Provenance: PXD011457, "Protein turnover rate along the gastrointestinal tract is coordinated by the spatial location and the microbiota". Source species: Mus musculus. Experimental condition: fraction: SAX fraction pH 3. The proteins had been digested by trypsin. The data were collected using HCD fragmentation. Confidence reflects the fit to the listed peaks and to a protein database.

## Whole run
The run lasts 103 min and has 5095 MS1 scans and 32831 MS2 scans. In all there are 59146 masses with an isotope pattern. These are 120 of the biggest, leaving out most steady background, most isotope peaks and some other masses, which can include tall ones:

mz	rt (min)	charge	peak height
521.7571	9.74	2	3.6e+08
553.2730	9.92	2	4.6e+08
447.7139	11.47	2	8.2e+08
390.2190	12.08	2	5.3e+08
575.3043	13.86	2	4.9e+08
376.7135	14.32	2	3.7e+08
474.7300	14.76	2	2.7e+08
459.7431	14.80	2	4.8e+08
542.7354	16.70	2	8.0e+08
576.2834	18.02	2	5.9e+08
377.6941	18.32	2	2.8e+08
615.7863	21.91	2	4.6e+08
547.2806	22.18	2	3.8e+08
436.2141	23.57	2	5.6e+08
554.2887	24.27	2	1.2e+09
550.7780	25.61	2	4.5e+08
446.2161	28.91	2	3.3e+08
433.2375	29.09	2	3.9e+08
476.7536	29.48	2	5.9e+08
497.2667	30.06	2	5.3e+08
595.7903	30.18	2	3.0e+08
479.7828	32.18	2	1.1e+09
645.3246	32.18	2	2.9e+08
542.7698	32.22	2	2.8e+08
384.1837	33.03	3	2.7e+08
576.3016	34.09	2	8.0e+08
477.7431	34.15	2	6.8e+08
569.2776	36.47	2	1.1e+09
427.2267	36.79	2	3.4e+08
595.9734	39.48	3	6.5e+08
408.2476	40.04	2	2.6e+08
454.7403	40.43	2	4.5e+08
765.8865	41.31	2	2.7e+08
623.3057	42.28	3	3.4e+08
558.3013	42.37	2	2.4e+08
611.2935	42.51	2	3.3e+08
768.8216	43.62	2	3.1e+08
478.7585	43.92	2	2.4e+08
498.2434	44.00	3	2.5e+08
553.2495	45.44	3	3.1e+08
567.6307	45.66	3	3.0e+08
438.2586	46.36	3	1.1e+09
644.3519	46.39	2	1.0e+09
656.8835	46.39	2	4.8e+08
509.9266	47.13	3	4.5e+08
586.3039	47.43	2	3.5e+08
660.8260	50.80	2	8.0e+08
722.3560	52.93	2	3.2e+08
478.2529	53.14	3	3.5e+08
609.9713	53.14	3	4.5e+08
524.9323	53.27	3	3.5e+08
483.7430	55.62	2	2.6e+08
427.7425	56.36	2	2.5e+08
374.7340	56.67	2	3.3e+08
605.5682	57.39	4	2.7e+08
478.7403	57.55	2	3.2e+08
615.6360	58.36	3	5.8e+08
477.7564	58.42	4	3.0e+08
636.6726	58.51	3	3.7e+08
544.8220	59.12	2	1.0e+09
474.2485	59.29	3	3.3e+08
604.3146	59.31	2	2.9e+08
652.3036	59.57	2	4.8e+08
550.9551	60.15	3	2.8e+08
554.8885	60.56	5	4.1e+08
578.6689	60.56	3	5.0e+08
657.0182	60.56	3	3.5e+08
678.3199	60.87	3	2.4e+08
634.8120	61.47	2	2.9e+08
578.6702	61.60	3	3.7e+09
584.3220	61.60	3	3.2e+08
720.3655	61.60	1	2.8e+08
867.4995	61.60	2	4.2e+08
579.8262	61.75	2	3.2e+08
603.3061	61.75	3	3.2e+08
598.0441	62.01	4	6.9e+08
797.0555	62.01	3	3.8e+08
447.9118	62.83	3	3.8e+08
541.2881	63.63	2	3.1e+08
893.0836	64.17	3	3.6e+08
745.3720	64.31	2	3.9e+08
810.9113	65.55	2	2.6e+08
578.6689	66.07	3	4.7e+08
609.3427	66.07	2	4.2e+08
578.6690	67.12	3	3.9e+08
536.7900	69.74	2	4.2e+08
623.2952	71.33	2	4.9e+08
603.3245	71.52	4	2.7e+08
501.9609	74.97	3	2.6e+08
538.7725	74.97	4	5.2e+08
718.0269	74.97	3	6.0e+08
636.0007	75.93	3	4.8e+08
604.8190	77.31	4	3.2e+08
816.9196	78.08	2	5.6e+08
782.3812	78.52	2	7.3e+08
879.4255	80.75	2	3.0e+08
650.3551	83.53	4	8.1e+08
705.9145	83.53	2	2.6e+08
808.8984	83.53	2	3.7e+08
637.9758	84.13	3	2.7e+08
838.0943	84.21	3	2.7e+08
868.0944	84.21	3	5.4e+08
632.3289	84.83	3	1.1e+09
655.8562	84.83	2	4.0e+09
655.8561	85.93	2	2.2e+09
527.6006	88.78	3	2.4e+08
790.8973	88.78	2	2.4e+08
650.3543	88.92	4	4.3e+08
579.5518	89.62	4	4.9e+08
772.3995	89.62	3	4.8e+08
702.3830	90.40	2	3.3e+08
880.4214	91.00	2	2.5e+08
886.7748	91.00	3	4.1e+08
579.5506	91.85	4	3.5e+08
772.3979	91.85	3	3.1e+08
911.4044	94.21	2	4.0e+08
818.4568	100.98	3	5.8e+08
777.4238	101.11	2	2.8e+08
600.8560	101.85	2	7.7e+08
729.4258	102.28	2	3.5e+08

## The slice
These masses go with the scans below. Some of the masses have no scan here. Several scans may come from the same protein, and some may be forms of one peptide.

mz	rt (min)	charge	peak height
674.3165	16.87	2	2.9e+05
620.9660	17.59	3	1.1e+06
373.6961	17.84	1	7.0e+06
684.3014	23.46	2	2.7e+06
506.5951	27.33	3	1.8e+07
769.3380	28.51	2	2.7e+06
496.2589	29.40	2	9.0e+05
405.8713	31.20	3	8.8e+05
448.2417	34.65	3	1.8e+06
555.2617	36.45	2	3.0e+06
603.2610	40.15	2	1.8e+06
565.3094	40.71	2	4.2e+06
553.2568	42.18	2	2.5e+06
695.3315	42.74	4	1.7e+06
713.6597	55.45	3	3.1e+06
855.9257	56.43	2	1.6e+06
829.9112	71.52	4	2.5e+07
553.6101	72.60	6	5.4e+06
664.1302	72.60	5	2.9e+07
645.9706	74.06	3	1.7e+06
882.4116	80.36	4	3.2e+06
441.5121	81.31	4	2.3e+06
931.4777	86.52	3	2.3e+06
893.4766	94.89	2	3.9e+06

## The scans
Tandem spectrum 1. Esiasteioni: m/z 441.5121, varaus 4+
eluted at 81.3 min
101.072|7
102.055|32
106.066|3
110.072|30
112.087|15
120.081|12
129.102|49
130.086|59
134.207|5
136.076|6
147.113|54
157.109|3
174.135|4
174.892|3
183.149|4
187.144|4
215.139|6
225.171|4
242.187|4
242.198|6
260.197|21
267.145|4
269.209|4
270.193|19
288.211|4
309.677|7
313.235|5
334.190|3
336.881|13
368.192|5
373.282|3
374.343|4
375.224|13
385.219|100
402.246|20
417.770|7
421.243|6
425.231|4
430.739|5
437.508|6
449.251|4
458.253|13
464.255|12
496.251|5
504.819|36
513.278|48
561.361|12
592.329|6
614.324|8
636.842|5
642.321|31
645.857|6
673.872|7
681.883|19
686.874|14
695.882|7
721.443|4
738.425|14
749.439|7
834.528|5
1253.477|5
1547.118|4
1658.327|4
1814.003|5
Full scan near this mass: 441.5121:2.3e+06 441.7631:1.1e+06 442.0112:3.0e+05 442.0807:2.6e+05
Putative peptide: RIDQELHRLQTLLK (prob. 0.99)
Ion assignments:
* 101.07 = Q immonium
* 102.06 = E immonium
* 110.07 = H immonium
* 112.09 = R-NH3 immonium
* 129.10 = y1-H2O+
* 130.09 = y1-NH3+
* 147.11 = y1+
* 187.14 = y3++
* 215.14 = int TL
* 242.19 = y2-H2O+
* 242.20 = a2+
* 260.20 = y2+
* 270.19 = b2+
* 336.88 = y8+++
* 368.19 = b3-NH3+
* 373.28 = y3+
* 385.22 = b3+
* 464.26 = b11+++
* 496.25 = b4-NH3+
* 504.82 = y8++
* 513.28 = b4+
* 561.36 = y9++
* 614.32 = a5+
* 636.84 = b10-NH3++
* 642.32 = b5+
* 686.87 = b11-H2O++
* 695.88 = b11++
* 738.43 = y12-H2O++

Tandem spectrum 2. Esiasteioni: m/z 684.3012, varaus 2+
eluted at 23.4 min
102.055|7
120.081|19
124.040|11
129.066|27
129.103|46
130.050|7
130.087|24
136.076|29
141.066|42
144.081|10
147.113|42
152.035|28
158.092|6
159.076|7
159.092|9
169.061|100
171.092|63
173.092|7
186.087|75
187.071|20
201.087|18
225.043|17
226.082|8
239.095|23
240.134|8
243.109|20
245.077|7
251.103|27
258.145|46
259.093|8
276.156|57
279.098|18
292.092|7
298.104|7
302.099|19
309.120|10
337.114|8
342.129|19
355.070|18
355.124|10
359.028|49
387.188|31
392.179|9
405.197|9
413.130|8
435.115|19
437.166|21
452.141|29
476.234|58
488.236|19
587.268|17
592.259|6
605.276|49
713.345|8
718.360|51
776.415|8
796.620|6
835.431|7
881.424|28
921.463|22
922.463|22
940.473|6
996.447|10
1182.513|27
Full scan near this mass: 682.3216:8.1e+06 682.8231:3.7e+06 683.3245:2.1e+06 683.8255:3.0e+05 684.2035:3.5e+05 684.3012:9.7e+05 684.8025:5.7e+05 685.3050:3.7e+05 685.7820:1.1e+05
Putative peptide: GQGEDYIEAEEK (prob. 0.99)
Ion assignments:
* 102.06 = E immonium
* 129.10 = y1-H2O+
* 130.09 = y1-NH3+
* 136.08 = Y immonium
* 147.11 = y1+
* 158.09 = a2+
* 159.08 = int GE-CO
* 169.06 = b2-NH3+
* 173.09 = int EA-CO
* 186.09 = b2+
* 187.07 = int GE
* 201.09 = int EA
* 226.08 = b3-NH3+
* 243.11 = b3+
* 245.08 = int ED
* 251.10 = int DY-CO
* 258.15 = y2-H2O+
* 259.09 = int EE
* 276.16 = y2+
* 279.10 = int DY
* 302.10 = int GED
* 355.12 = b4-NH3+
* 387.19 = y3-H2O+
* 392.18 = int DYI
* 405.20 = y3+
* 476.23 = y4+
* 587.27 = y5-H2O+
* 605.28 = y5+
* 718.36 = y6+
* 881.42 = y7+
* 996.45 = y8+
* 1182.51 = y10+

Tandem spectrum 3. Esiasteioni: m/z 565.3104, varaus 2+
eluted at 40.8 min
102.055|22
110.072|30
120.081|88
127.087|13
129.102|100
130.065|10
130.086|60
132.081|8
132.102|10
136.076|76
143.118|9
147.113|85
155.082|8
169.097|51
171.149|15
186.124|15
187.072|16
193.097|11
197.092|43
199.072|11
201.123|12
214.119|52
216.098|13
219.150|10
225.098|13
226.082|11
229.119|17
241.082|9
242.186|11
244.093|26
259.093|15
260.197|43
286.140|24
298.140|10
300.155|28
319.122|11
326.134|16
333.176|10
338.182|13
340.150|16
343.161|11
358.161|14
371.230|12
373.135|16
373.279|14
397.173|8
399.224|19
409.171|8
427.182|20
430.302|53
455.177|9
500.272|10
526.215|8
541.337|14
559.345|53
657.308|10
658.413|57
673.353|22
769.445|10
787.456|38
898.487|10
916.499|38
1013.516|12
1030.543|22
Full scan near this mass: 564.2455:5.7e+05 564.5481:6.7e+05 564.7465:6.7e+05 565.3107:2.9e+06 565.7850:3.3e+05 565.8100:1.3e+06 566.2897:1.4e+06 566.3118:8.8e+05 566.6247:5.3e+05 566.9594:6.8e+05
Putative peptide: VNEEVEGLIK (prob. 0.99)
Ion assignments:
* 102.06 = E immonium
* 129.10 = y1-H2O+
* 130.09 = y1-NH3+
* 147.11 = y1+
* 186.12 = a2+
* 187.07 = int EG
* 197.09 = b2-NH3+
* 201.12 = int EV-CO
* 214.12 = b2+
* 216.10 = int NE-CO
* 226.08 = int NE-H2O
* 229.12 = int EV
* 241.08 = int EE-H2O
* 242.19 = y2-H2O+
* 244.09 = int NE
* 259.09 = int EE
* 260.20 = y2+
* 286.14 = int VEG
* 300.16 = int EGL
* 326.13 = b3-NH3+
* 340.15 = int EEV-H2O
* 343.16 = b3+
* 358.16 = int EEV
* 373.14 = int NEE
* 373.28 = y3+
* 399.22 = int VEGL
* 430.30 = y4+
* 455.18 = b4-NH3+
* 541.34 = y5-H2O+
* 559.35 = y5+
* 658.41 = y6+
* 769.45 = y7-H2O+
* 787.46 = y7+
* 898.49 = y8-H2O+
* 916.50 = y8+
* 1013.52 = y9-NH3+
* 1030.54 = y9+

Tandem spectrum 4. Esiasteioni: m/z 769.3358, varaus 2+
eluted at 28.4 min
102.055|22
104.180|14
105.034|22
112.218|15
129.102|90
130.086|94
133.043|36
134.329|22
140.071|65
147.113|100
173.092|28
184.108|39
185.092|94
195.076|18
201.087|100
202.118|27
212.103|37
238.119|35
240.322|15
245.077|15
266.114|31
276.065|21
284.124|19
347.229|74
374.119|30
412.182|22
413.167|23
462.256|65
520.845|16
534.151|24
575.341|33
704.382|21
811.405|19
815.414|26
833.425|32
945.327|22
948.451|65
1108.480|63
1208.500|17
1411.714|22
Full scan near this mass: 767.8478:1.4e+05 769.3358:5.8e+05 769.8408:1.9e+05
Putative peptide: QTAEC[Carbamidomethyl]DEEIDSLK (prob. 0.99)
Ion assignments:
* 102.06 = E immonium
* 129.10 = y1-H2O+
* 130.09 = y1-NH3+
* 133.04 = C(cam) immonium
* 147.11 = y1+
* 173.09 = int TA
* 201.09 = int AE
* 202.12 = a2+
* 212.10 = b2-H2O+
* 245.08 = int DE
* 276.07 = int C[Carbamidomethyl]D
* 284.12 = b3-NH3+
* 347.23 = y3+
* 374.12 = int DEE
* 412.18 = b4-H2O+
* 413.17 = b4-NH3+
* 462.26 = y4+
* 534.15 = int EC[Carbamidomethyl]DE
* 575.34 = y5+
* 704.38 = y6+
* 815.41 = y7-H2O+
* 833.43 = y7+
* 945.33 = b8-H2O+
* 948.45 = y8+
* 1108.48 = y9+

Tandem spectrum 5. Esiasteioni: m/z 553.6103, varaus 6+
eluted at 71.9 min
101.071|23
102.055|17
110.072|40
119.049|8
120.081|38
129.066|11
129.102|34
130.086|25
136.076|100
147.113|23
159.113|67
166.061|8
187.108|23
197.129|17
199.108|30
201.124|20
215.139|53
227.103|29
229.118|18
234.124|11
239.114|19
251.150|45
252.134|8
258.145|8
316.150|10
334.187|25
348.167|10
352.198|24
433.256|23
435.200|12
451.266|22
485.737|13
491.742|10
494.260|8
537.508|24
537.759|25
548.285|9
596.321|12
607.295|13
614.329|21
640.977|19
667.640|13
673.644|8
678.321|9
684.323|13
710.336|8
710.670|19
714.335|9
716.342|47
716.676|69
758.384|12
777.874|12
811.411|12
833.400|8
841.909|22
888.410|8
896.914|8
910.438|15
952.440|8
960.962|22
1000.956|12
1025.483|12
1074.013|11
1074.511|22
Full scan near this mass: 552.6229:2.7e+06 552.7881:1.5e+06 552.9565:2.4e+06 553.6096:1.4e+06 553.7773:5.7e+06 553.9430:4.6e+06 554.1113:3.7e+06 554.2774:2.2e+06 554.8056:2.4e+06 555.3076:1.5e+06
Putative peptide: LHTVYQSVELPETHQMLRQTC[Carbamidomethyl]RDFAEK (prob. 0.90)
Ion assignments:
* 101.07 = Q immonium
* 102.06 = E immonium
* 110.07 = H immonium
* 120.08 = F immonium
* 129.10 = y1-H2O+
* 130.09 = y1-NH3+
* 136.08 = Y immonium
* 147.11 = y1+
* 159.11 = int SV-CO
* 187.11 = int SV
* 199.11 = int PE-CO
* 201.12 = int TV
* 227.10 = int PE
* 229.12 = int VE
* 239.11 = int HT
* 251.15 = b2+
* 258.15 = y2-H2O+
* 316.15 = int SVE
* 334.19 = b3-H2O+
* 352.20 = b3+
* 433.26 = b4-H2O+
* 451.27 = b4+
* 494.26 = y4+
* 596.32 = b5-H2O+
* 607.30 = y14+++
* 614.33 = b5+
* 640.98 = y15+++
* 716.34 = y17+++
* 716.68 = y17+++ M+1
* 777.87 = y12++
* 811.41 = b7-H2O+
* 833.40 = y13-NH3++
* 841.91 = y13++
* 910.44 = y14++
* 952.44 = y15-NH3++
* 960.96 = y15++
* 1025.48 = y16++
* 1074.01 = y17++
* 1074.51 = y17++ M+1

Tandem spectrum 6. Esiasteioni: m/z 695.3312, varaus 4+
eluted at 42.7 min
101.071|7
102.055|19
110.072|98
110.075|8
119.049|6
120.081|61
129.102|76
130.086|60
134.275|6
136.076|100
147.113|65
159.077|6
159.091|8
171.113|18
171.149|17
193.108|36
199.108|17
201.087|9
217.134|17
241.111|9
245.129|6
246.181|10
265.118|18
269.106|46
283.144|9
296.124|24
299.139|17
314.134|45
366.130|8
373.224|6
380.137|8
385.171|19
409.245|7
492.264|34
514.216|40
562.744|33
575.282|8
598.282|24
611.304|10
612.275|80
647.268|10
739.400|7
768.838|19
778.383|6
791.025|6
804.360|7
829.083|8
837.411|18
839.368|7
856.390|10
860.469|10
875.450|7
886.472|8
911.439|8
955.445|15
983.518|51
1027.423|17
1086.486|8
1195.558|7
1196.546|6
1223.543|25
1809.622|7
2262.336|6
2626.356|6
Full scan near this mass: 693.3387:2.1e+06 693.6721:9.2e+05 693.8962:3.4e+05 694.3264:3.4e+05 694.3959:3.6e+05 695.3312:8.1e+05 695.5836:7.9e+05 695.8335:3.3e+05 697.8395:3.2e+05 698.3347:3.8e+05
Putative peptide: HMEGDRTEAPVPTDASTPFKSDYVK (prob. 0.99)
Ion assignments:
* 102.06 = E immonium
* 110.07 = H immonium
* 120.08 = F immonium
* 129.10 = y1-H2O+
* 130.09 = y1-NH3+
* 136.08 = Y immonium
* 147.11 = y1+
* 159.08 = int AS
* 171.11 = int PT-CO
* 199.11 = int PT
* 201.09 = int EA
* 217.13 = int PF-CO
* 241.11 = a2+
* 245.13 = int PF
* 246.18 = y2+
* 269.11 = b2+
* 296.12 = int PTD-H2O
* 314.13 = int PTD
* 366.13 = int SDY
* 373.22 = int PFK
* 380.14 = b3-H2O+
* 385.17 = int PTDA
* 409.25 = y3+
* 492.26 = y8++
* 514.22 = b9++
* 562.74 = b10++
* 575.28 = int PFKSD
* 611.30 = y5+
* 612.28 = b11++
* 739.40 = y6+
* 768.84 = b14++
* 778.38 = y14++
* 804.36 = b15++
* 837.41 = y23+++
* 839.37 = b16-NH3++
* 886.47 = y7+
* 983.52 = y8+
* 1027.42 = b9+
* 1195.56 = a11+
* 1223.54 = b11+

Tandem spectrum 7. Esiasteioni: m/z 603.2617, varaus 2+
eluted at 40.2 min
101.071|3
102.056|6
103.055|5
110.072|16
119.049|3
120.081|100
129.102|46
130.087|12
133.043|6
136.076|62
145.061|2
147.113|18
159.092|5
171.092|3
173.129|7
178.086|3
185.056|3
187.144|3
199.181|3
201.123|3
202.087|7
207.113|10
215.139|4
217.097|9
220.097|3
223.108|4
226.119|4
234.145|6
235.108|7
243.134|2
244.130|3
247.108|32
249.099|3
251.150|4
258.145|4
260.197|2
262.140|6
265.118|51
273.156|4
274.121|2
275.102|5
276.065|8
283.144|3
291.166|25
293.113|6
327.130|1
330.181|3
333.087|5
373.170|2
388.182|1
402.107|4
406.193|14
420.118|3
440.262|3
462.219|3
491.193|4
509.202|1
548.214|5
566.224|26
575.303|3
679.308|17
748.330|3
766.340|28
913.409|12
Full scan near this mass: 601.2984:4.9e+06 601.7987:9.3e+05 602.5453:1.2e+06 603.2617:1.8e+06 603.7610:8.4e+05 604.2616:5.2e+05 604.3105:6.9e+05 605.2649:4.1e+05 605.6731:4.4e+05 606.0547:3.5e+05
Putative peptide: EYFSLC[Carbamidomethyl]DGSK (prob. 0.99)
Ion assignments:
* 102.06 = a1+
* 120.08 = F immonium
* 129.10 = y1-H2O+
* 130.09 = y1-NH3+
* 133.04 = C(cam) immonium
* 136.08 = Y immonium
* 145.06 = int GS
* 147.11 = y1+
* 173.13 = int SL-CO
* 201.12 = int SL
* 207.11 = int FS-CO
* 217.10 = int FS-H2O
* 234.15 = y2+
* 235.11 = int FS
* 265.12 = a2+
* 273.16 = y3-H2O+
* 274.12 = int LC[Carbamidomethyl]
* 275.10 = b2-H2O+
* 276.07 = int C[Carbamidomethyl]D
* 291.17 = y3+
* 293.11 = b2+
* 333.09 = int C[Carbamidomethyl]DG
* 388.18 = y4-H2O+
* 406.19 = y4+
* 420.12 = int C[Carbamidomethyl]DGS
* 509.20 = b4-H2O+
* 548.21 = y5-H2O+
* 566.22 = y5+
* 679.31 = y6+
* 748.33 = y7-H2O+
* 766.34 = y7+
* 913.41 = y8+

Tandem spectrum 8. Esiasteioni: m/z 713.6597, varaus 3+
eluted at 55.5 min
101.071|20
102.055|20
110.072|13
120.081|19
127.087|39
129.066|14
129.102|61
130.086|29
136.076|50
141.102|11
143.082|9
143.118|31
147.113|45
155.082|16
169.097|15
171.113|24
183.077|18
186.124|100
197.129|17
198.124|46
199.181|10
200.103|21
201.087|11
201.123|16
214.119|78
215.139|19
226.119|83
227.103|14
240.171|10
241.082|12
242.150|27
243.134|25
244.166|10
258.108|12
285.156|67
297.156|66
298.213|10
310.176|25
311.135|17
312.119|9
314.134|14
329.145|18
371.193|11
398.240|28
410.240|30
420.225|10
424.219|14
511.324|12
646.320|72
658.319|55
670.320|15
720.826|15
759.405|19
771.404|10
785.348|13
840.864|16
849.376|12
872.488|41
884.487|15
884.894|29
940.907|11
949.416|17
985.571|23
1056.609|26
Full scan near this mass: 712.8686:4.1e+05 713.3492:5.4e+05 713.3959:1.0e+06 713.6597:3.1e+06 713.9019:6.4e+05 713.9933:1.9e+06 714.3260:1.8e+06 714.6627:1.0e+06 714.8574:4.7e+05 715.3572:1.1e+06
Putative peptide: AGLEAQEAEEERC[Carbamidomethyl]LENYK (prob. 0.99)
Ion assignments:
* 101.07 = a2+
* 102.06 = E immonium
* 129.07 = b2+
* 129.10 = y1-H2O+
* 130.09 = y1-NH3+
* 136.08 = Y immonium
* 147.11 = y1+
* 242.15 = b3+
* 310.18 = y2+
* 311.14 = int EAQ-H2O
* 329.15 = int EAQ
* 371.19 = b4+
* 424.22 = y3+
* 720.83 = y11++
* 785.35 = y12++
* 840.86 = y13-NH3++
* 849.38 = y13++
* 884.89 = y14++
* 940.91 = y15-NH3++
* 949.42 = y15++

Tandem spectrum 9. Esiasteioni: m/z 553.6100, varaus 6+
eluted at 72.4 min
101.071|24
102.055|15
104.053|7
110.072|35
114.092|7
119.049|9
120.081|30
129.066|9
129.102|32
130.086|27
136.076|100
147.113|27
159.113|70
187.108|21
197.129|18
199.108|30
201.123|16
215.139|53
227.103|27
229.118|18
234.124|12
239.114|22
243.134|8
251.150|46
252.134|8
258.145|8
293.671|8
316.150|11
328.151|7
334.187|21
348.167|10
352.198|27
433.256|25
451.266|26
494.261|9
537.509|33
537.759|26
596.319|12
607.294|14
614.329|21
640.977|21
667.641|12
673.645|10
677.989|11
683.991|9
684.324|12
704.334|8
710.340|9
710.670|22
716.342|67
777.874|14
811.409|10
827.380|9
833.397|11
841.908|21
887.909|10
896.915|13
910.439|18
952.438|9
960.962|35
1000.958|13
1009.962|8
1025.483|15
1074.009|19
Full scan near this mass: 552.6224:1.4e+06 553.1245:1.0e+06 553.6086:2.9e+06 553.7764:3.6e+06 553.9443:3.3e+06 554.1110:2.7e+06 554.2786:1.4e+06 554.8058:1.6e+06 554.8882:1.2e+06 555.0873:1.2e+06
The same precursor as scan 5. Shared peaks include scan 5's y13++, y14++, y14+++, y15++, y15+++, y16++, y17++ and y17+++.
Putative peptide: LHTVYQSVELPETHQMLRQTC[Carbamidomethyl]RDFAEK (prob. 0.90)
Ion assignments:
* 101.07 = Q immonium
* 102.06 = E immonium
* 104.05 = M immonium
* 110.07 = H immonium
* 120.08 = F immonium
* 129.10 = y1-H2O+
* 130.09 = y1-NH3+
* 136.08 = Y immonium
* 147.11 = y1+
* 159.11 = int SV-CO
* 187.11 = int SV
* 199.11 = int PE-CO
* 201.12 = int TV
* 215.14 = int EL-CO
* 227.10 = int PE
* 229.12 = int VE
* 239.11 = int HT
* 243.13 = int EL
* 251.15 = b2+
* 258.15 = y2-H2O+
* 316.15 = int SVE
* 328.15 = int PET
* 334.19 = b3-H2O+
* 352.20 = b3+
* 433.26 = b4-H2O+
* 451.27 = b4+
* 494.26 = y4+
* 596.32 = b5-H2O+
* 607.29 = y14+++
* 614.33 = b5+
* 640.98 = y15+++
* 683.99 = y16+++
* 684.32 = y16+++ M+1
* 716.34 = y17+++
* 777.87 = y12++
* 811.41 = b7-H2O+
* 833.40 = y13-NH3++
* 841.91 = y13++
* 910.44 = y14++
* 960.96 = y15++
* 1025.48 = y16++
* 1074.01 = y17++

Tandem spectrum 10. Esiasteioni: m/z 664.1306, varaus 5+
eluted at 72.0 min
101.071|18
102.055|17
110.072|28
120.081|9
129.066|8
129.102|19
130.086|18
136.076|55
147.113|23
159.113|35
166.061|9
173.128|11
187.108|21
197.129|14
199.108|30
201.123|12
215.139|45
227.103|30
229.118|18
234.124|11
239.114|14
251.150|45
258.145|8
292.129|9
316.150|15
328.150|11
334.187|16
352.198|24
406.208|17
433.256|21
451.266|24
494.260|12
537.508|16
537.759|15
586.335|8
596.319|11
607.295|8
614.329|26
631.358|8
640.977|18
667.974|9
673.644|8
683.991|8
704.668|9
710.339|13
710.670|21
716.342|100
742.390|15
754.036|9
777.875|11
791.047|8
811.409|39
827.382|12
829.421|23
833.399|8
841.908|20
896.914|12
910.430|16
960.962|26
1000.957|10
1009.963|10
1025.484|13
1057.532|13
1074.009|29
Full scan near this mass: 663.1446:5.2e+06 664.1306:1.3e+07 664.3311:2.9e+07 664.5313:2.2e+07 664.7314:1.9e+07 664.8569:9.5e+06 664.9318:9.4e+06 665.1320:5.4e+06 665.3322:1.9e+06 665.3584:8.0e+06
The same neutral mass as scan 9, in a different charge state and at about the same time. Recurring here: that scan's y14++, y14+++, y15++, y15+++, y16++, y16+++, y17++ and y17+++.
Putative peptide: LHTVYQSVELPETHQMLRQTC[Carbamidomethyl]RDFAEK (prob. 0.99)
Ion assignments:
* 101.07 = Q immonium
* 102.06 = E immonium
* 110.07 = H immonium
* 120.08 = F immonium
* 129.10 = y1-H2O+
* 130.09 = y1-NH3+
* 136.08 = Y immonium
* 147.11 = y1+
* 159.11 = int SV-CO
* 173.13 = int TV-CO
* 187.11 = int SV
* 199.11 = int PE-CO
* 201.12 = int TV
* 227.10 = int PE
* 229.12 = int VE
* 239.11 = int HT
* 251.15 = b2+
* 258.15 = y2-H2O+
* 292.13 = int YQ
* 316.15 = int SVE
* 328.15 = int PET
* 334.19 = b3-H2O+
* 352.20 = b3+
* 406.21 = b7-H2O++
* 433.26 = b4-H2O+
* 451.27 = b4+
* 494.26 = y4+
* 586.34 = a5+
* 596.32 = b5-H2O+
* 607.30 = y14+++
* 614.33 = b5+
* 640.98 = y15+++
* 683.99 = y16+++
* 716.34 = y17+++
* 742.39 = b6+
* 754.04 = y18+++
* 777.88 = y12++
* 811.41 = b7-H2O+
* 829.42 = b7+
* 833.40 = y13-NH3++
* 841.91 = y13++
* 910.43 = y14++
* 960.96 = y15++
* 1025.48 = y16++
* 1057.53 = b9+
* 1074.01 = y17++

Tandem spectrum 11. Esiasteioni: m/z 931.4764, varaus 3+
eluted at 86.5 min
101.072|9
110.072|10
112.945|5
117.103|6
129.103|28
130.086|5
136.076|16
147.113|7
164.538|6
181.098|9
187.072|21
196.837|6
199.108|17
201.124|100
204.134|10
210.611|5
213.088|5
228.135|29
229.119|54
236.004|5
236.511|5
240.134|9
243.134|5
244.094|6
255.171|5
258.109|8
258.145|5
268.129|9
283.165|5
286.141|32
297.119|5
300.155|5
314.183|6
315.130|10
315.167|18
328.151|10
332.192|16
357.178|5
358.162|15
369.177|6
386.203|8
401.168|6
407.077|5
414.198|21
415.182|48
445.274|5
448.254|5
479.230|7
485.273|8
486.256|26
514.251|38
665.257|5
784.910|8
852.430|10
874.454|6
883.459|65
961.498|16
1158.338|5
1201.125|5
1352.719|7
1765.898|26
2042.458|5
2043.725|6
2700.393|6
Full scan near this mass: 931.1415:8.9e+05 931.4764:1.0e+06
Putative peptide: DIEGVVQEGVPTSQSYSEARTLIQGK picked at isotope +1 (prob. 0.90)
Ion assignments:
* 101.07 = Q immonium
* 129.10 = y1-H2O+
* 130.09 = y1-NH3+
* 136.08 = Y immonium
* 147.11 = y1+
* 181.10 = int PT-H2O
* 187.07 = int EG
* 199.11 = int PT
* 201.12 = a2+
* 204.13 = y2+
* 228.14 = int VQ
* 229.12 = b2+
* 243.13 = int IE
* 258.11 = int QE
* 268.13 = int EGV-H2O
* 286.14 = int EGV
* 297.12 = int QEG-H2O
* 300.16 = int IEG
* 314.18 = y3-H2O+
* 315.13 = int QEG
* 315.17 = y3-NH3+
* 332.19 = y3+
* 357.18 = int VQE
* 358.16 = b3+
* 414.20 = int VQEG
* 415.18 = b4+
* 445.27 = y4+
* 486.26 = a5+
* 514.25 = b5+
* 874.45 = y16-H2O++
* 883.46 = y16++
* 961.50 = y18++
* 1352.72 = y12+
* 1765.90 = y16+

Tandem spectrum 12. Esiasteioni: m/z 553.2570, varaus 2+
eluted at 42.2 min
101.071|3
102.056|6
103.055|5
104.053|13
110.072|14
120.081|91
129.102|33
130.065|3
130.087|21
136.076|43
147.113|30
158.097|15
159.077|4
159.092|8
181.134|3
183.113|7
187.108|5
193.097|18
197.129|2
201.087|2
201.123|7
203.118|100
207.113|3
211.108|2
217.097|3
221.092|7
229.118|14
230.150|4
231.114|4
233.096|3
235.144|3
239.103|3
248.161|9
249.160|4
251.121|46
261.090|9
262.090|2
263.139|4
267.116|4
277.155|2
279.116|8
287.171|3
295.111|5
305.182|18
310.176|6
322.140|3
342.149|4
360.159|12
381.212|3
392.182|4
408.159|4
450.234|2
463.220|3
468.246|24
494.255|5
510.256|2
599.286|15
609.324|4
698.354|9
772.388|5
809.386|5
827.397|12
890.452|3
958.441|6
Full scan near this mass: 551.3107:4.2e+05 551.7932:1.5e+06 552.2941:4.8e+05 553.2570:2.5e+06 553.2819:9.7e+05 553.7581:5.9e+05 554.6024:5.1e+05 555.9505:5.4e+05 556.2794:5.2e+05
Putative peptide: FMEVMYGTK (prob. 0.99)
Ion assignments:
* 102.06 = E immonium
* 104.05 = M immonium
* 120.08 = F immonium
* 129.10 = y1-H2O+
* 130.09 = y1-NH3+
* 136.08 = Y immonium
* 147.11 = y1+
* 159.08 = int GT
* 201.12 = int EV-CO
* 211.11 = int EV-H2O
* 229.12 = int EV
* 230.15 = y2-H2O+
* 231.11 = int VM
* 233.10 = int ME-CO
* 248.16 = y2+
* 251.12 = a2+
* 261.09 = int ME
* 267.12 = int MY-CO
* 279.12 = b2+
* 287.17 = y3-H2O+
* 295.11 = int MY
* 305.18 = y3+
* 322.14 = int YGT
* 342.15 = int MEV-H2O
* 360.16 = int MEV
* 408.16 = b3+
* 450.23 = y4-H2O+
* 468.25 = y4+
* 599.29 = y5+
* 698.35 = y6+
* 809.39 = y7-H2O+
* 827.40 = y7+
* 958.44 = y8+
Apparently also in the isolation window: GYIYVEAYK (2+), giving b2+ 221.09, y2+ 310.18, y3+ 381.21, y4+ 510.26, y5+ 609.32, y6+ 772.39

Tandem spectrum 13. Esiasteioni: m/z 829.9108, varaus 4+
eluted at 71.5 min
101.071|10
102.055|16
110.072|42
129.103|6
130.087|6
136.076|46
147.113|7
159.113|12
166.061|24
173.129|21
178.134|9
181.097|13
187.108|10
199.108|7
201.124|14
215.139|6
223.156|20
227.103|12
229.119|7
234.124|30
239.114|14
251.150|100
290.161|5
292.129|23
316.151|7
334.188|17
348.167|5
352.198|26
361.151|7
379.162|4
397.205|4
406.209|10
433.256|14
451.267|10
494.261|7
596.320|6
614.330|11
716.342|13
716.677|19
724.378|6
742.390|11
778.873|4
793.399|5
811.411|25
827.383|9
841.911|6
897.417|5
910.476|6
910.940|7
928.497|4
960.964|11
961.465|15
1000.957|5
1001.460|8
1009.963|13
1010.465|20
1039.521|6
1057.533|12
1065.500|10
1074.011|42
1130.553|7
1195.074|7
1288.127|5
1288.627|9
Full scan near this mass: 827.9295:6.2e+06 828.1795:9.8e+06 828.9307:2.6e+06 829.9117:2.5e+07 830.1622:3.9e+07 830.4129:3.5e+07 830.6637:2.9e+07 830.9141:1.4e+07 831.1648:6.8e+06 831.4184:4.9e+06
Same neutral mass as scan 9, at another charge. Recurring here: that scan's b4+, b5+, y1+, y4+, y13++, y15++, y17++ and y17+++.
Putative peptide: LHTVYQSVELPETHQMLRQTC[Carbamidomethyl]RDFAEK (prob. 0.90)
Ion assignments:
* 101.07 = Q immonium
* 102.06 = E immonium
* 110.07 = H immonium
* 129.10 = y1-H2O+
* 130.09 = y1-NH3+
* 136.08 = Y immonium
* 147.11 = y1+
* 159.11 = int SV-CO
* 173.13 = int TV-CO
* 187.11 = int SV
* 199.11 = int PE-CO
* 201.12 = int TV
* 223.16 = a2+
* 227.10 = int PE
* 229.12 = int VE
* 239.11 = int HT
* 251.15 = b2+
* 292.13 = int YQ
* 316.15 = int SVE
* 334.19 = b3-H2O+
* 352.20 = b3+
* 361.15 = int YQS-H2O
* 379.16 = int YQS
* 406.21 = b7-H2O++
* 433.26 = b4-H2O+
* 451.27 = b4+
* 494.26 = y4+
* 596.32 = b5-H2O+
* 614.33 = b5+
* 716.34 = y17+++
* 716.68 = y17+++ M+1
* 724.38 = b6-H2O+
* 742.39 = b6+
* 811.41 = b7-H2O+
* 841.91 = y13++
* 910.48 = b8-H2O+
* 928.50 = b8+
* 960.96 = y15++
* 961.47 = y15++ M+1
* 1039.52 = b9-H2O+
* 1057.53 = b9+
* 1065.50 = y17-NH3++
* 1074.01 = y17++
* 1130.55 = y18++
* 1195.07 = y19++
* 1288.13 = y21++
* 1288.63 = y21++ M+1

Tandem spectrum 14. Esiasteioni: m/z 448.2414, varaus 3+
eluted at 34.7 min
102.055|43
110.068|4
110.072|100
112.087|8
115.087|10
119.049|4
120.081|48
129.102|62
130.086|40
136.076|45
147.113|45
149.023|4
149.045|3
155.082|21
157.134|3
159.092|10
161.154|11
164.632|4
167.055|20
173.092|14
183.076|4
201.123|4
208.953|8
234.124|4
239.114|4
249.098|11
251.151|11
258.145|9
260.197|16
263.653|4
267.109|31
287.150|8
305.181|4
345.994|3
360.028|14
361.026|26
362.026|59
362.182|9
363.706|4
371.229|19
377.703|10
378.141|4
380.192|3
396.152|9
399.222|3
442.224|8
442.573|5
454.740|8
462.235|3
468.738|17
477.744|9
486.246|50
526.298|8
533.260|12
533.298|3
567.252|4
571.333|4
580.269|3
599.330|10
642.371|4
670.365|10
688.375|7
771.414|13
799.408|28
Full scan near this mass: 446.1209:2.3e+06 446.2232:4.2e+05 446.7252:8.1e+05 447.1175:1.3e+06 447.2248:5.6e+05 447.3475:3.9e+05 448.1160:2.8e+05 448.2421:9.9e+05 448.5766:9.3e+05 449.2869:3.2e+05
Putative peptide: EAFRIAEHELK (prob. 0.99)
Ion assignments:
* 102.06 = a1+
* 110.07 = H immonium
* 112.09 = R-NH3 immonium
* 120.08 = F immonium
* 129.10 = y1-H2O+
* 130.09 = y1-NH3+
* 147.11 = y1+
* 173.09 = a2+
* 183.08 = b2-H2O+
* 239.11 = int EH-CO
* 249.10 = int EH-H2O
* 260.20 = y2+
* 263.65 = y4++
* 267.11 = int EH
* 362.18 = int HEL-H2O
* 371.23 = y3-H2O+
* 378.14 = int EHE-H2O
* 380.19 = int HEL
* 396.15 = int EHE
* 468.74 = b8-H2O++
* 477.74 = b8++
* 486.25 = b4-H2O+
* 526.30 = y4+
* 533.26 = b9-H2O++
* 599.33 = b5-H2O+
* 670.37 = b6-H2O+
* 688.38 = b6+
* 799.41 = b7-H2O+

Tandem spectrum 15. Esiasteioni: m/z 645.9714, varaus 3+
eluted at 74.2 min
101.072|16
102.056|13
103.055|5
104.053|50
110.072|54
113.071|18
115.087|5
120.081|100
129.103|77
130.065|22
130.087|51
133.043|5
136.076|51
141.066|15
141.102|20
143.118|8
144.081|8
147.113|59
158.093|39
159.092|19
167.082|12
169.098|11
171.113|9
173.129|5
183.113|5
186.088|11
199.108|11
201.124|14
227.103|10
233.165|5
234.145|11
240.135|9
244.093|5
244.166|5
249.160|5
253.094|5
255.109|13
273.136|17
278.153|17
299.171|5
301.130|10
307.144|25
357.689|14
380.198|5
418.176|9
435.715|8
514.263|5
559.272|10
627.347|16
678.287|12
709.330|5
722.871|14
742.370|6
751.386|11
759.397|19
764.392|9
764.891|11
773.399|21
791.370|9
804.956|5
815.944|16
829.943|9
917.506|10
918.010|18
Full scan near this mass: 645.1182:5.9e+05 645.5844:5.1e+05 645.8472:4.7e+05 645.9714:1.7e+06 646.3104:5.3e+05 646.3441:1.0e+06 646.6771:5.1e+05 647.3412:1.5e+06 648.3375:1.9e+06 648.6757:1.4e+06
Putative peptide: NALQDHFATFLNEQC[Carbamidomethyl]K (prob. 0.70); else something else (prob. 0.30)
Ion assignments:
* 101.07 = Q immonium
* 102.06 = E immonium
* 110.07 = H immonium
* 120.08 = F immonium
* 129.10 = y1-H2O+
* 130.09 = y1-NH3+
* 133.04 = C(cam) immonium
* 147.11 = y1+
* 158.09 = a2+
* 186.09 = b2+
* 299.17 = b3+
* 307.14 = y2+
* 418.18 = y3-NH3+
* 678.29 = y5+
* 791.37 = y6+

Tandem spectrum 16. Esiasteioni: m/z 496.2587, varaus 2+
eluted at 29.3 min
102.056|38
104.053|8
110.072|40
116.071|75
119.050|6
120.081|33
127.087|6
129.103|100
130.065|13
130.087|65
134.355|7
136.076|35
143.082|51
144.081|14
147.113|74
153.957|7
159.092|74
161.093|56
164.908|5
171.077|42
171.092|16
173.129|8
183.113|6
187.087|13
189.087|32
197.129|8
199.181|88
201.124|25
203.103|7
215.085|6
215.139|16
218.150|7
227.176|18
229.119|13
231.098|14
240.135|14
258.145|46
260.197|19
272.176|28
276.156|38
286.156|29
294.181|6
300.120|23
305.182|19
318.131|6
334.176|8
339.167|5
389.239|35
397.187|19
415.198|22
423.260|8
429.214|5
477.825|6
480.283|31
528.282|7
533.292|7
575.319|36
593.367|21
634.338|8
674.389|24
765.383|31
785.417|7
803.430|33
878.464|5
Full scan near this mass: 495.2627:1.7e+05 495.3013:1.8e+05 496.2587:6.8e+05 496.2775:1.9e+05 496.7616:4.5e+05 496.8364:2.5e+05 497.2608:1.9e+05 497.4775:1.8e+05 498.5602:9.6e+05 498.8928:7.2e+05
Putative peptide: STEVWIEK (prob. 0.99)
Ion assignments:
* 102.06 = E immonium
* 129.10 = y1-H2O+
* 130.09 = y1-NH3+
* 147.11 = y1+
* 159.09 = W immonium
* 161.09 = a2+
* 171.08 = b2-H2O+
* 189.09 = b2+
* 258.15 = y2-H2O+
* 276.16 = y2+
* 300.12 = b3-H2O+
* 318.13 = b3+
* 389.24 = y3+
* 397.19 = int EVW-H2O
* 415.20 = int EVW
* 429.21 = int WIE
* 528.28 = int EVWI
* 575.32 = y4+
* 674.39 = y5+
* 785.42 = y6-H2O+
* 803.43 = y6+

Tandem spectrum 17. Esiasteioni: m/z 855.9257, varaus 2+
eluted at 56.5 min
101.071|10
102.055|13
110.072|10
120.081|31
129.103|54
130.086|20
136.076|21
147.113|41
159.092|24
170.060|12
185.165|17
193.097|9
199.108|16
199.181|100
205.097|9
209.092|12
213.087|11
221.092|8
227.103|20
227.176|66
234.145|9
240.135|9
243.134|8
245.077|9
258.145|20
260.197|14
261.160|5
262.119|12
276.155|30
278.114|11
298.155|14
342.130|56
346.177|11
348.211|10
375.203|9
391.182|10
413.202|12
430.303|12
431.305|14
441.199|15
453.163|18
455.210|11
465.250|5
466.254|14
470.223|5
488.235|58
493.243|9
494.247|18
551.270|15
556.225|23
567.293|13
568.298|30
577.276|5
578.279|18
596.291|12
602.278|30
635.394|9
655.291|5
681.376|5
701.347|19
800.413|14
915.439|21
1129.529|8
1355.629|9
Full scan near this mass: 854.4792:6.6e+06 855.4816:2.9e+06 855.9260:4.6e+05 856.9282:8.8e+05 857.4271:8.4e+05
Putative peptide: LLEPEDVDVVNPDEK (prob. 0.99)
Ion assignments:
* 102.06 = E immonium
* 129.10 = y1-H2O+
* 130.09 = y1-NH3+
* 147.11 = y1+
* 199.18 = a2+
* 227.18 = b2+
* 258.15 = y2-H2O+
* 276.16 = y2+
* 342.13 = int PED
* 391.18 = y3+
* 441.20 = int PEDV
* 470.22 = y4-H2O+
* 488.24 = y4+
* 556.23 = int PEDVD
* 602.28 = y5+
* 655.29 = int PEDVDV
* 701.35 = y6+
* 800.41 = y7+
* 915.44 = y8+
* 1129.53 = y10+
* 1355.63 = y12+

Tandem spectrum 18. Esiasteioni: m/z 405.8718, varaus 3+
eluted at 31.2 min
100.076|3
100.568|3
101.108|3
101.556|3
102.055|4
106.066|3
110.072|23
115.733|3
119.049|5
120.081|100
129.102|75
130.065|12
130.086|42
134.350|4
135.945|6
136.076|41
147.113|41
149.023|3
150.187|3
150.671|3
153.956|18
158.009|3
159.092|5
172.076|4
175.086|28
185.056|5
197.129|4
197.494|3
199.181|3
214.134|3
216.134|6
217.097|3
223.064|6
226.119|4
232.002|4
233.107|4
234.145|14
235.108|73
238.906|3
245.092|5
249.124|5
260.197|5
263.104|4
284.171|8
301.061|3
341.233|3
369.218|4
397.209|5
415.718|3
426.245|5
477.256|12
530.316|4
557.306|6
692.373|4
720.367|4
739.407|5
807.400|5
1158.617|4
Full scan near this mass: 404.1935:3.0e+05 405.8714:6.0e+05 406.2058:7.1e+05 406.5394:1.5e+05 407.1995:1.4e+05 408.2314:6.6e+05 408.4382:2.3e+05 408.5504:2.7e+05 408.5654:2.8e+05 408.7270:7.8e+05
Putative peptide: DFTDRLAYSK (prob. 0.99)
Ion assignments:
* 101.11 = K immonium
* 120.08 = F immonium
* 129.10 = y1-H2O+
* 130.09 = y1-NH3+
* 136.08 = Y immonium
* 147.11 = y1+
* 216.13 = y2-H2O+
* 234.15 = y2+
* 235.11 = a2+
* 245.09 = b2-H2O+
* 249.12 = int FT
* 263.10 = b2+
* 369.22 = y6++
* 397.21 = y3+
* 477.26 = y8++

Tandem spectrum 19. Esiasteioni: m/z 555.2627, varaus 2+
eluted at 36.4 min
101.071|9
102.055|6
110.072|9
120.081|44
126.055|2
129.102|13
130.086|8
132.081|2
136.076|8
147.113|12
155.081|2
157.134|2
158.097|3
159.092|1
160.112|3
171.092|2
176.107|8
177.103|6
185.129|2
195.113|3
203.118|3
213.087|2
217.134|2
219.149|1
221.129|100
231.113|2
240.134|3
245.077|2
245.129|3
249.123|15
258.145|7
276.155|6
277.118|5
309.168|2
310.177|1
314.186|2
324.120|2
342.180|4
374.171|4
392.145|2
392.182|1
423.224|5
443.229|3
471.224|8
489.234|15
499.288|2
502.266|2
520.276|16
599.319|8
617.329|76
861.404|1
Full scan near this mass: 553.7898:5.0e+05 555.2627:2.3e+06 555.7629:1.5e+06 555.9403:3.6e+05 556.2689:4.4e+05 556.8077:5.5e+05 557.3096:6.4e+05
Putative peptide: TFEDPPFEK (prob. 0.99)
Ion assignments:
* 102.06 = E immonium
* 120.08 = F immonium
* 129.10 = y1-H2O+
* 130.09 = y1-NH3+
* 147.11 = y1+
* 195.11 = int PP
* 213.09 = int DP
* 217.13 = int PF-CO
* 221.13 = a2+
* 231.11 = b2-H2O+
* 245.08 = int ED
* 245.13 = int PF
* 249.12 = b2+
* 258.15 = y2-H2O+
* 276.16 = y2+
* 277.12 = int FE
* 309.17 = y5++
* 342.18 = int PPF
* 374.17 = int PFE
* 392.15 = int FED
* 423.22 = y3+
* 471.22 = int PPFE
* 502.27 = y4-H2O+
* 520.28 = y4+
* 599.32 = y5-H2O+
* 617.33 = y5+
* 861.40 = y7+

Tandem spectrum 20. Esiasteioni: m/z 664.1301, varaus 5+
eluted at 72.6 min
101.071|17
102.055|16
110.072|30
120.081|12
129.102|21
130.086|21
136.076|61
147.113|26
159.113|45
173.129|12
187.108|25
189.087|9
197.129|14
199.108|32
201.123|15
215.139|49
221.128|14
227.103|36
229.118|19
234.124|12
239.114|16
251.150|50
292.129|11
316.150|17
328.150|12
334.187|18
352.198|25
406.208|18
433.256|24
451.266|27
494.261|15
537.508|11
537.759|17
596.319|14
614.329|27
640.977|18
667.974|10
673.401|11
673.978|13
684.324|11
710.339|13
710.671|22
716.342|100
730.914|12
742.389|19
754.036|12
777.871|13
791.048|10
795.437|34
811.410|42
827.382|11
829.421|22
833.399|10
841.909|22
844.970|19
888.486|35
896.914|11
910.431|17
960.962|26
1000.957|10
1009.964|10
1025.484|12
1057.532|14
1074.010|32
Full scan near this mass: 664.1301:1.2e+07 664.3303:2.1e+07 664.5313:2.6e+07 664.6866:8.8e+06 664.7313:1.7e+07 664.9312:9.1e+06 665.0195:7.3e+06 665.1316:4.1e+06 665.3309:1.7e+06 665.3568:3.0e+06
Same neutral mass as scan 13, at another charge. Shared peaks include that scan's b6+, b9+, y1+, y4+, y13++, y15++, y17++ and y17+++.
Putative peptide: LHTVYQSVELPETHQMLRQTC[Carbamidomethyl]RDFAEK (prob. 0.99)
Ion assignments:
* 101.07 = Q immonium
* 102.06 = E immonium
* 110.07 = H immonium
* 120.08 = F immonium
* 129.10 = y1-H2O+
* 130.09 = y1-NH3+
* 136.08 = Y immonium
* 147.11 = y1+
* 159.11 = int SV-CO
* 173.13 = int TV-CO
* 187.11 = int SV
* 199.11 = int PE-CO
* 201.12 = int TV
* 227.10 = int PE
* 229.12 = int VE
* 239.11 = int HT
* 251.15 = b2+
* 292.13 = int YQ
* 316.15 = int SVE
* 328.15 = int PET
* 334.19 = b3-H2O+
* 352.20 = b3+
* 406.21 = b7-H2O++
* 433.26 = b4-H2O+
* 451.27 = b4+
* 494.26 = y4+
* 596.32 = b5-H2O+
* 614.33 = b5+
* 640.98 = y15+++
* 716.34 = y17+++
* 742.39 = b6+
* 754.04 = y18+++
* 811.41 = b7-H2O+
* 829.42 = b7+
* 833.40 = y13-NH3++
* 841.91 = y13++
* 910.43 = y14++
* 960.96 = y15++
* 1025.48 = y16++
* 1057.53 = b9+
* 1074.01 = y17++

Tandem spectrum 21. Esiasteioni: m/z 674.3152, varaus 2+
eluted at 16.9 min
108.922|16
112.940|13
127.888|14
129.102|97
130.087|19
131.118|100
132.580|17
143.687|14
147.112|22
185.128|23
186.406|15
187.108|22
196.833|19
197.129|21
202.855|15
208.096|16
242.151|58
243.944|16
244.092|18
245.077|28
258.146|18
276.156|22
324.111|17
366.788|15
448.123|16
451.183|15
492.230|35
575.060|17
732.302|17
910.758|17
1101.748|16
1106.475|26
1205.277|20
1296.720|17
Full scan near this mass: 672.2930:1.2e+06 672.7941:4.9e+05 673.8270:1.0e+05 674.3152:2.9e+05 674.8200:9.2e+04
Putative peptide: LQDELQESEEK (prob. 0.75); else something else (prob. 0.25)
Ion assignments:
* 129.10 = y1-H2O+
* 130.09 = y1-NH3+
* 147.11 = y1+
* 242.15 = b2+
* 258.15 = y2-H2O+
* 276.16 = y2+
* 492.23 = y4+
* 732.30 = y6-NH3+
* 1106.48 = y9+

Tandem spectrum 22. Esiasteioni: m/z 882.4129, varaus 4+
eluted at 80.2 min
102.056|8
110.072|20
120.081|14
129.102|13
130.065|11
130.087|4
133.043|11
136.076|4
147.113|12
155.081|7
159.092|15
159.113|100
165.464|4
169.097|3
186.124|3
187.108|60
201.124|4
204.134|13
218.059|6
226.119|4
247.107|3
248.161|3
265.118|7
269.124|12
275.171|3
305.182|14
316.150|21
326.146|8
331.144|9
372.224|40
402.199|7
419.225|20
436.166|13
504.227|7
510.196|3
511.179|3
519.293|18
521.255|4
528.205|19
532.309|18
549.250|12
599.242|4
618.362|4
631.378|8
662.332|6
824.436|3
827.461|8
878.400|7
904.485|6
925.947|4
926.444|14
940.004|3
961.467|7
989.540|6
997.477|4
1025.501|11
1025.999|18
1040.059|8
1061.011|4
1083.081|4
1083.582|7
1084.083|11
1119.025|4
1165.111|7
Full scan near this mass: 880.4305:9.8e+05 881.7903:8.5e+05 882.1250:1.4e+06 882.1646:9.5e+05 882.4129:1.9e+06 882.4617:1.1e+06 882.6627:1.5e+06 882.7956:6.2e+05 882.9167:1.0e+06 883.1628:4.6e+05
Putative peptide: IGC[Carbamidomethyl]FALSEPGNGSDAGAASTTAREEGDSWVLNGTK picked at isotope +1 (prob. 0.85); else something else (prob. 0.15)
Ion assignments:
* 102.06 = E immonium
* 120.08 = F immonium
* 129.10 = y1-H2O+
* 130.09 = y1-NH3+
* 133.04 = C(cam) immonium
* 147.11 = y1+
* 159.09 = W immonium
* 248.16 = y2+
* 269.12 = int PGN
* 305.18 = y3+
* 326.15 = int PGNG
* 331.14 = b3+
* 402.20 = y4-NH3+
* 419.23 = y4+
* 436.17 = int GC[Carbamidomethyl]FA
* 521.26 = y14+++
* 528.21 = int PGNGSD
* 532.31 = y5+
* 549.25 = b5+
* 631.38 = y6+
* 662.33 = b6+
* 878.40 = b8+
* 904.49 = y8+
* 925.95 = y17++
* 926.44 = y17++ M+1
* 961.47 = y18++
* 1025.50 = y20++
* 1026.00 = y20++ M+1
* 1061.01 = y21++

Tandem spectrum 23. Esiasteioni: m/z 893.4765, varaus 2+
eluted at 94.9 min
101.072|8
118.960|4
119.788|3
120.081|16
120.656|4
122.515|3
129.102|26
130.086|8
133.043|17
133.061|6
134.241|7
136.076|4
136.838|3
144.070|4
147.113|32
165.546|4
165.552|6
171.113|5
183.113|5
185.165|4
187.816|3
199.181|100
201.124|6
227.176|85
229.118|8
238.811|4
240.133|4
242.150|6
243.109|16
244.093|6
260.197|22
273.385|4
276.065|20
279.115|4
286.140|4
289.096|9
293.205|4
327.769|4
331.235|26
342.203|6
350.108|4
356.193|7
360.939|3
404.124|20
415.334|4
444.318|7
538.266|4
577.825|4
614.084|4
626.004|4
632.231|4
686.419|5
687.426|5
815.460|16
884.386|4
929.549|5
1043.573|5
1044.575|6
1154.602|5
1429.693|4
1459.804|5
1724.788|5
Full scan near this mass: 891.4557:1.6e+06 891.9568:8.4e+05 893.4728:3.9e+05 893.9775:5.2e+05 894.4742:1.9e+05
Putative peptide: LLLDC[Carbamidomethyl]QDIENQLALK (prob. 0.99)
Ion assignments:
* 101.07 = Q immonium
* 129.10 = y1-H2O+
* 130.09 = y1-NH3+
* 133.04 = C(cam) immonium
* 147.11 = y1+
* 199.18 = a2+
* 201.12 = int LD-CO
* 227.18 = b2+
* 229.12 = int LD
* 242.15 = int QL
* 243.11 = int NQ
* 244.09 = int QD
* 260.20 = y2+
* 276.07 = int DC[Carbamidomethyl]
* 289.10 = int C[Carbamidomethyl]Q
* 331.24 = y3+
* 342.20 = int LLD
* 356.19 = int NQL
* 404.12 = int DC[Carbamidomethyl]Q
* 444.32 = y4+
* 686.42 = y6+
* 815.46 = y7+
* 1043.57 = y9+
* 1044.58 = y9+ M+1
* 1154.60 = y10-NH3+

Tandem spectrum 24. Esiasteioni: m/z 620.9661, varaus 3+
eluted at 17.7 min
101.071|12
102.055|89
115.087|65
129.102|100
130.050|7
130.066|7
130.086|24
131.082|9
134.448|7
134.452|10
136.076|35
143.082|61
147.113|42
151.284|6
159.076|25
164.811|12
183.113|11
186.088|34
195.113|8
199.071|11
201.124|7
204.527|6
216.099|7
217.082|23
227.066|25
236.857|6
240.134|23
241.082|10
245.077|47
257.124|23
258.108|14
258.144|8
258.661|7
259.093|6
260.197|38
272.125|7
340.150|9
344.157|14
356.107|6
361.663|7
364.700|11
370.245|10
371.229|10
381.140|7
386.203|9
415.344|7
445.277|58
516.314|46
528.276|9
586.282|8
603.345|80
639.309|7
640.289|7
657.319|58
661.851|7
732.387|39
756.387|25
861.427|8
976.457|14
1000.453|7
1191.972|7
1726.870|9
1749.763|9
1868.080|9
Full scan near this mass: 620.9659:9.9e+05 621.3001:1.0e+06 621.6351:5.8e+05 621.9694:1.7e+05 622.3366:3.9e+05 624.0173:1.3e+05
Putative peptide: AAEKQEVEDEESAGQLK (prob. 0.99)
Ion assignments:
* 101.07 = Q immonium
* 102.06 = E immonium
* 115.09 = a2+
* 129.10 = y1-H2O+
* 130.09 = y1-NH3+
* 131.08 = int SA-CO
* 143.08 = b2+
* 147.11 = y1+
* 159.08 = int SA
* 186.09 = int GQ
* 199.07 = int ES-H2O
* 216.10 = int SAG
* 217.08 = int ES
* 227.07 = int ED-H2O
* 240.13 = int EK-H2O
* 241.08 = int EE-H2O
* 245.08 = int ED
* 257.12 = int AGQ
* 258.11 = int QE
* 258.14 = int EK
* 258.66 = y5++
* 259.09 = int EE
* 260.20 = y2+
* 272.13 = b3+
* 344.16 = int SAGQ
* 370.25 = y3-H2O+
* 371.23 = y3-NH3+
* 386.20 = int EKQ
* 445.28 = y4+
* 516.31 = y5+
* 528.28 = b5+
* 603.35 = y6+
* 639.31 = b6-H2O+
* 640.29 = b6-NH3+
* 657.32 = b6+
* 732.39 = y7+
* 756.39 = b7+
* 861.43 = y8+
* 976.46 = y9+
* 1000.45 = b9+

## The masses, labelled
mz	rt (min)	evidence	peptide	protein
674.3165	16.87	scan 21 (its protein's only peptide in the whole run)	LQDELQESEEK (uncertain)	Kif20b, if the peptide is right (rests on one peptide)
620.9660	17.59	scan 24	AAEKQEVEDEESAGQLK	Syne2
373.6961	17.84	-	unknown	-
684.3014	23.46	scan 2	GQGEDYIEAEEK	Syne2
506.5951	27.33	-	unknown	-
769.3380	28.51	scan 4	QTAEC[Carbamidomethyl]DEEIDSLK	Syne2
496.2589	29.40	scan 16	STEVWIEK	Syne2
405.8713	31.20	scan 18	DFTDRLAYSK	Syne2
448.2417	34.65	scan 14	EAFRIAEHELK	Syne2
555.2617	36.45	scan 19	TFEDPPFEK	Syne2
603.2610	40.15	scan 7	EYFSLC[Carbamidomethyl]DGSK	Syne2
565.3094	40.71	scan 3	VNEEVEGLIK	Syne2
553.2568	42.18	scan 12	FMEVMYGTK	Ece1
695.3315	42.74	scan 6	HMEGDRTEAPVPTDASTPFKSDYVK	Syne2
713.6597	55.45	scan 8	AGLEAQEAEEERC[Carbamidomethyl]LENYK	Syne2
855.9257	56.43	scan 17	LLEPEDVDVVNPDEK	Syne2
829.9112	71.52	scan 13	LHTVYQSVELPETHQMLRQTC[Carbamidomethyl]RDFAEK	Acads
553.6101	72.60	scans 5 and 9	LHTVYQSVELPETHQMLRQTC[Carbamidomethyl]RDFAEK	Acads
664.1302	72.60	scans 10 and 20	LHTVYQSVELPETHQMLRQTC[Carbamidomethyl]RDFAEK	Acads
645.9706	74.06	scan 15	NALQDHFATFLNEQC[Carbamidomethyl]K (uncertain)	Syne2, if the peptide is right
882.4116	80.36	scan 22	IGC[Carbamidomethyl]FALSEPGNGSDAGAASTTAREEGDSWVLNGTK picked at isotope +1	Acads
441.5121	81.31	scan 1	RIDQELHRLQTLLK	Syne2
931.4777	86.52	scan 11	DIEGVVQEGVPTSQSYSEARTLIQGK picked at isotope +1	Syne2
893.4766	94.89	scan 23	LLLDC[Carbamidomethyl]QDIENQLALK	Syne2

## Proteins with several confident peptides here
- Scans 1, 2, 3, 4, 6, 7, 8, 11, 14, 16, 17, 18, 19, 23 and 24: 15 peptides of Nesprin-2 (Syne2, Q6ZWQ0). These scans cover residues 246-256, 260-274, 403-428, 710-736, 1600-1608, 2261-2270, 3336-3353, 3786-3793, 3987-3999, 4917-4930, 5194-5208, 5487-5496, 6458-6482 and 6719-6730 of its 6874 residues. Scan 15 may belong here too.
- Scans 5, 9, 10, 13, 20 and 22: 2 peptides of Short-chain specific acyl-CoA dehydrogenase, mitochondrial (Acads, Q07417). These scans cover residues 25-51 and 149-183 of its 412 residues.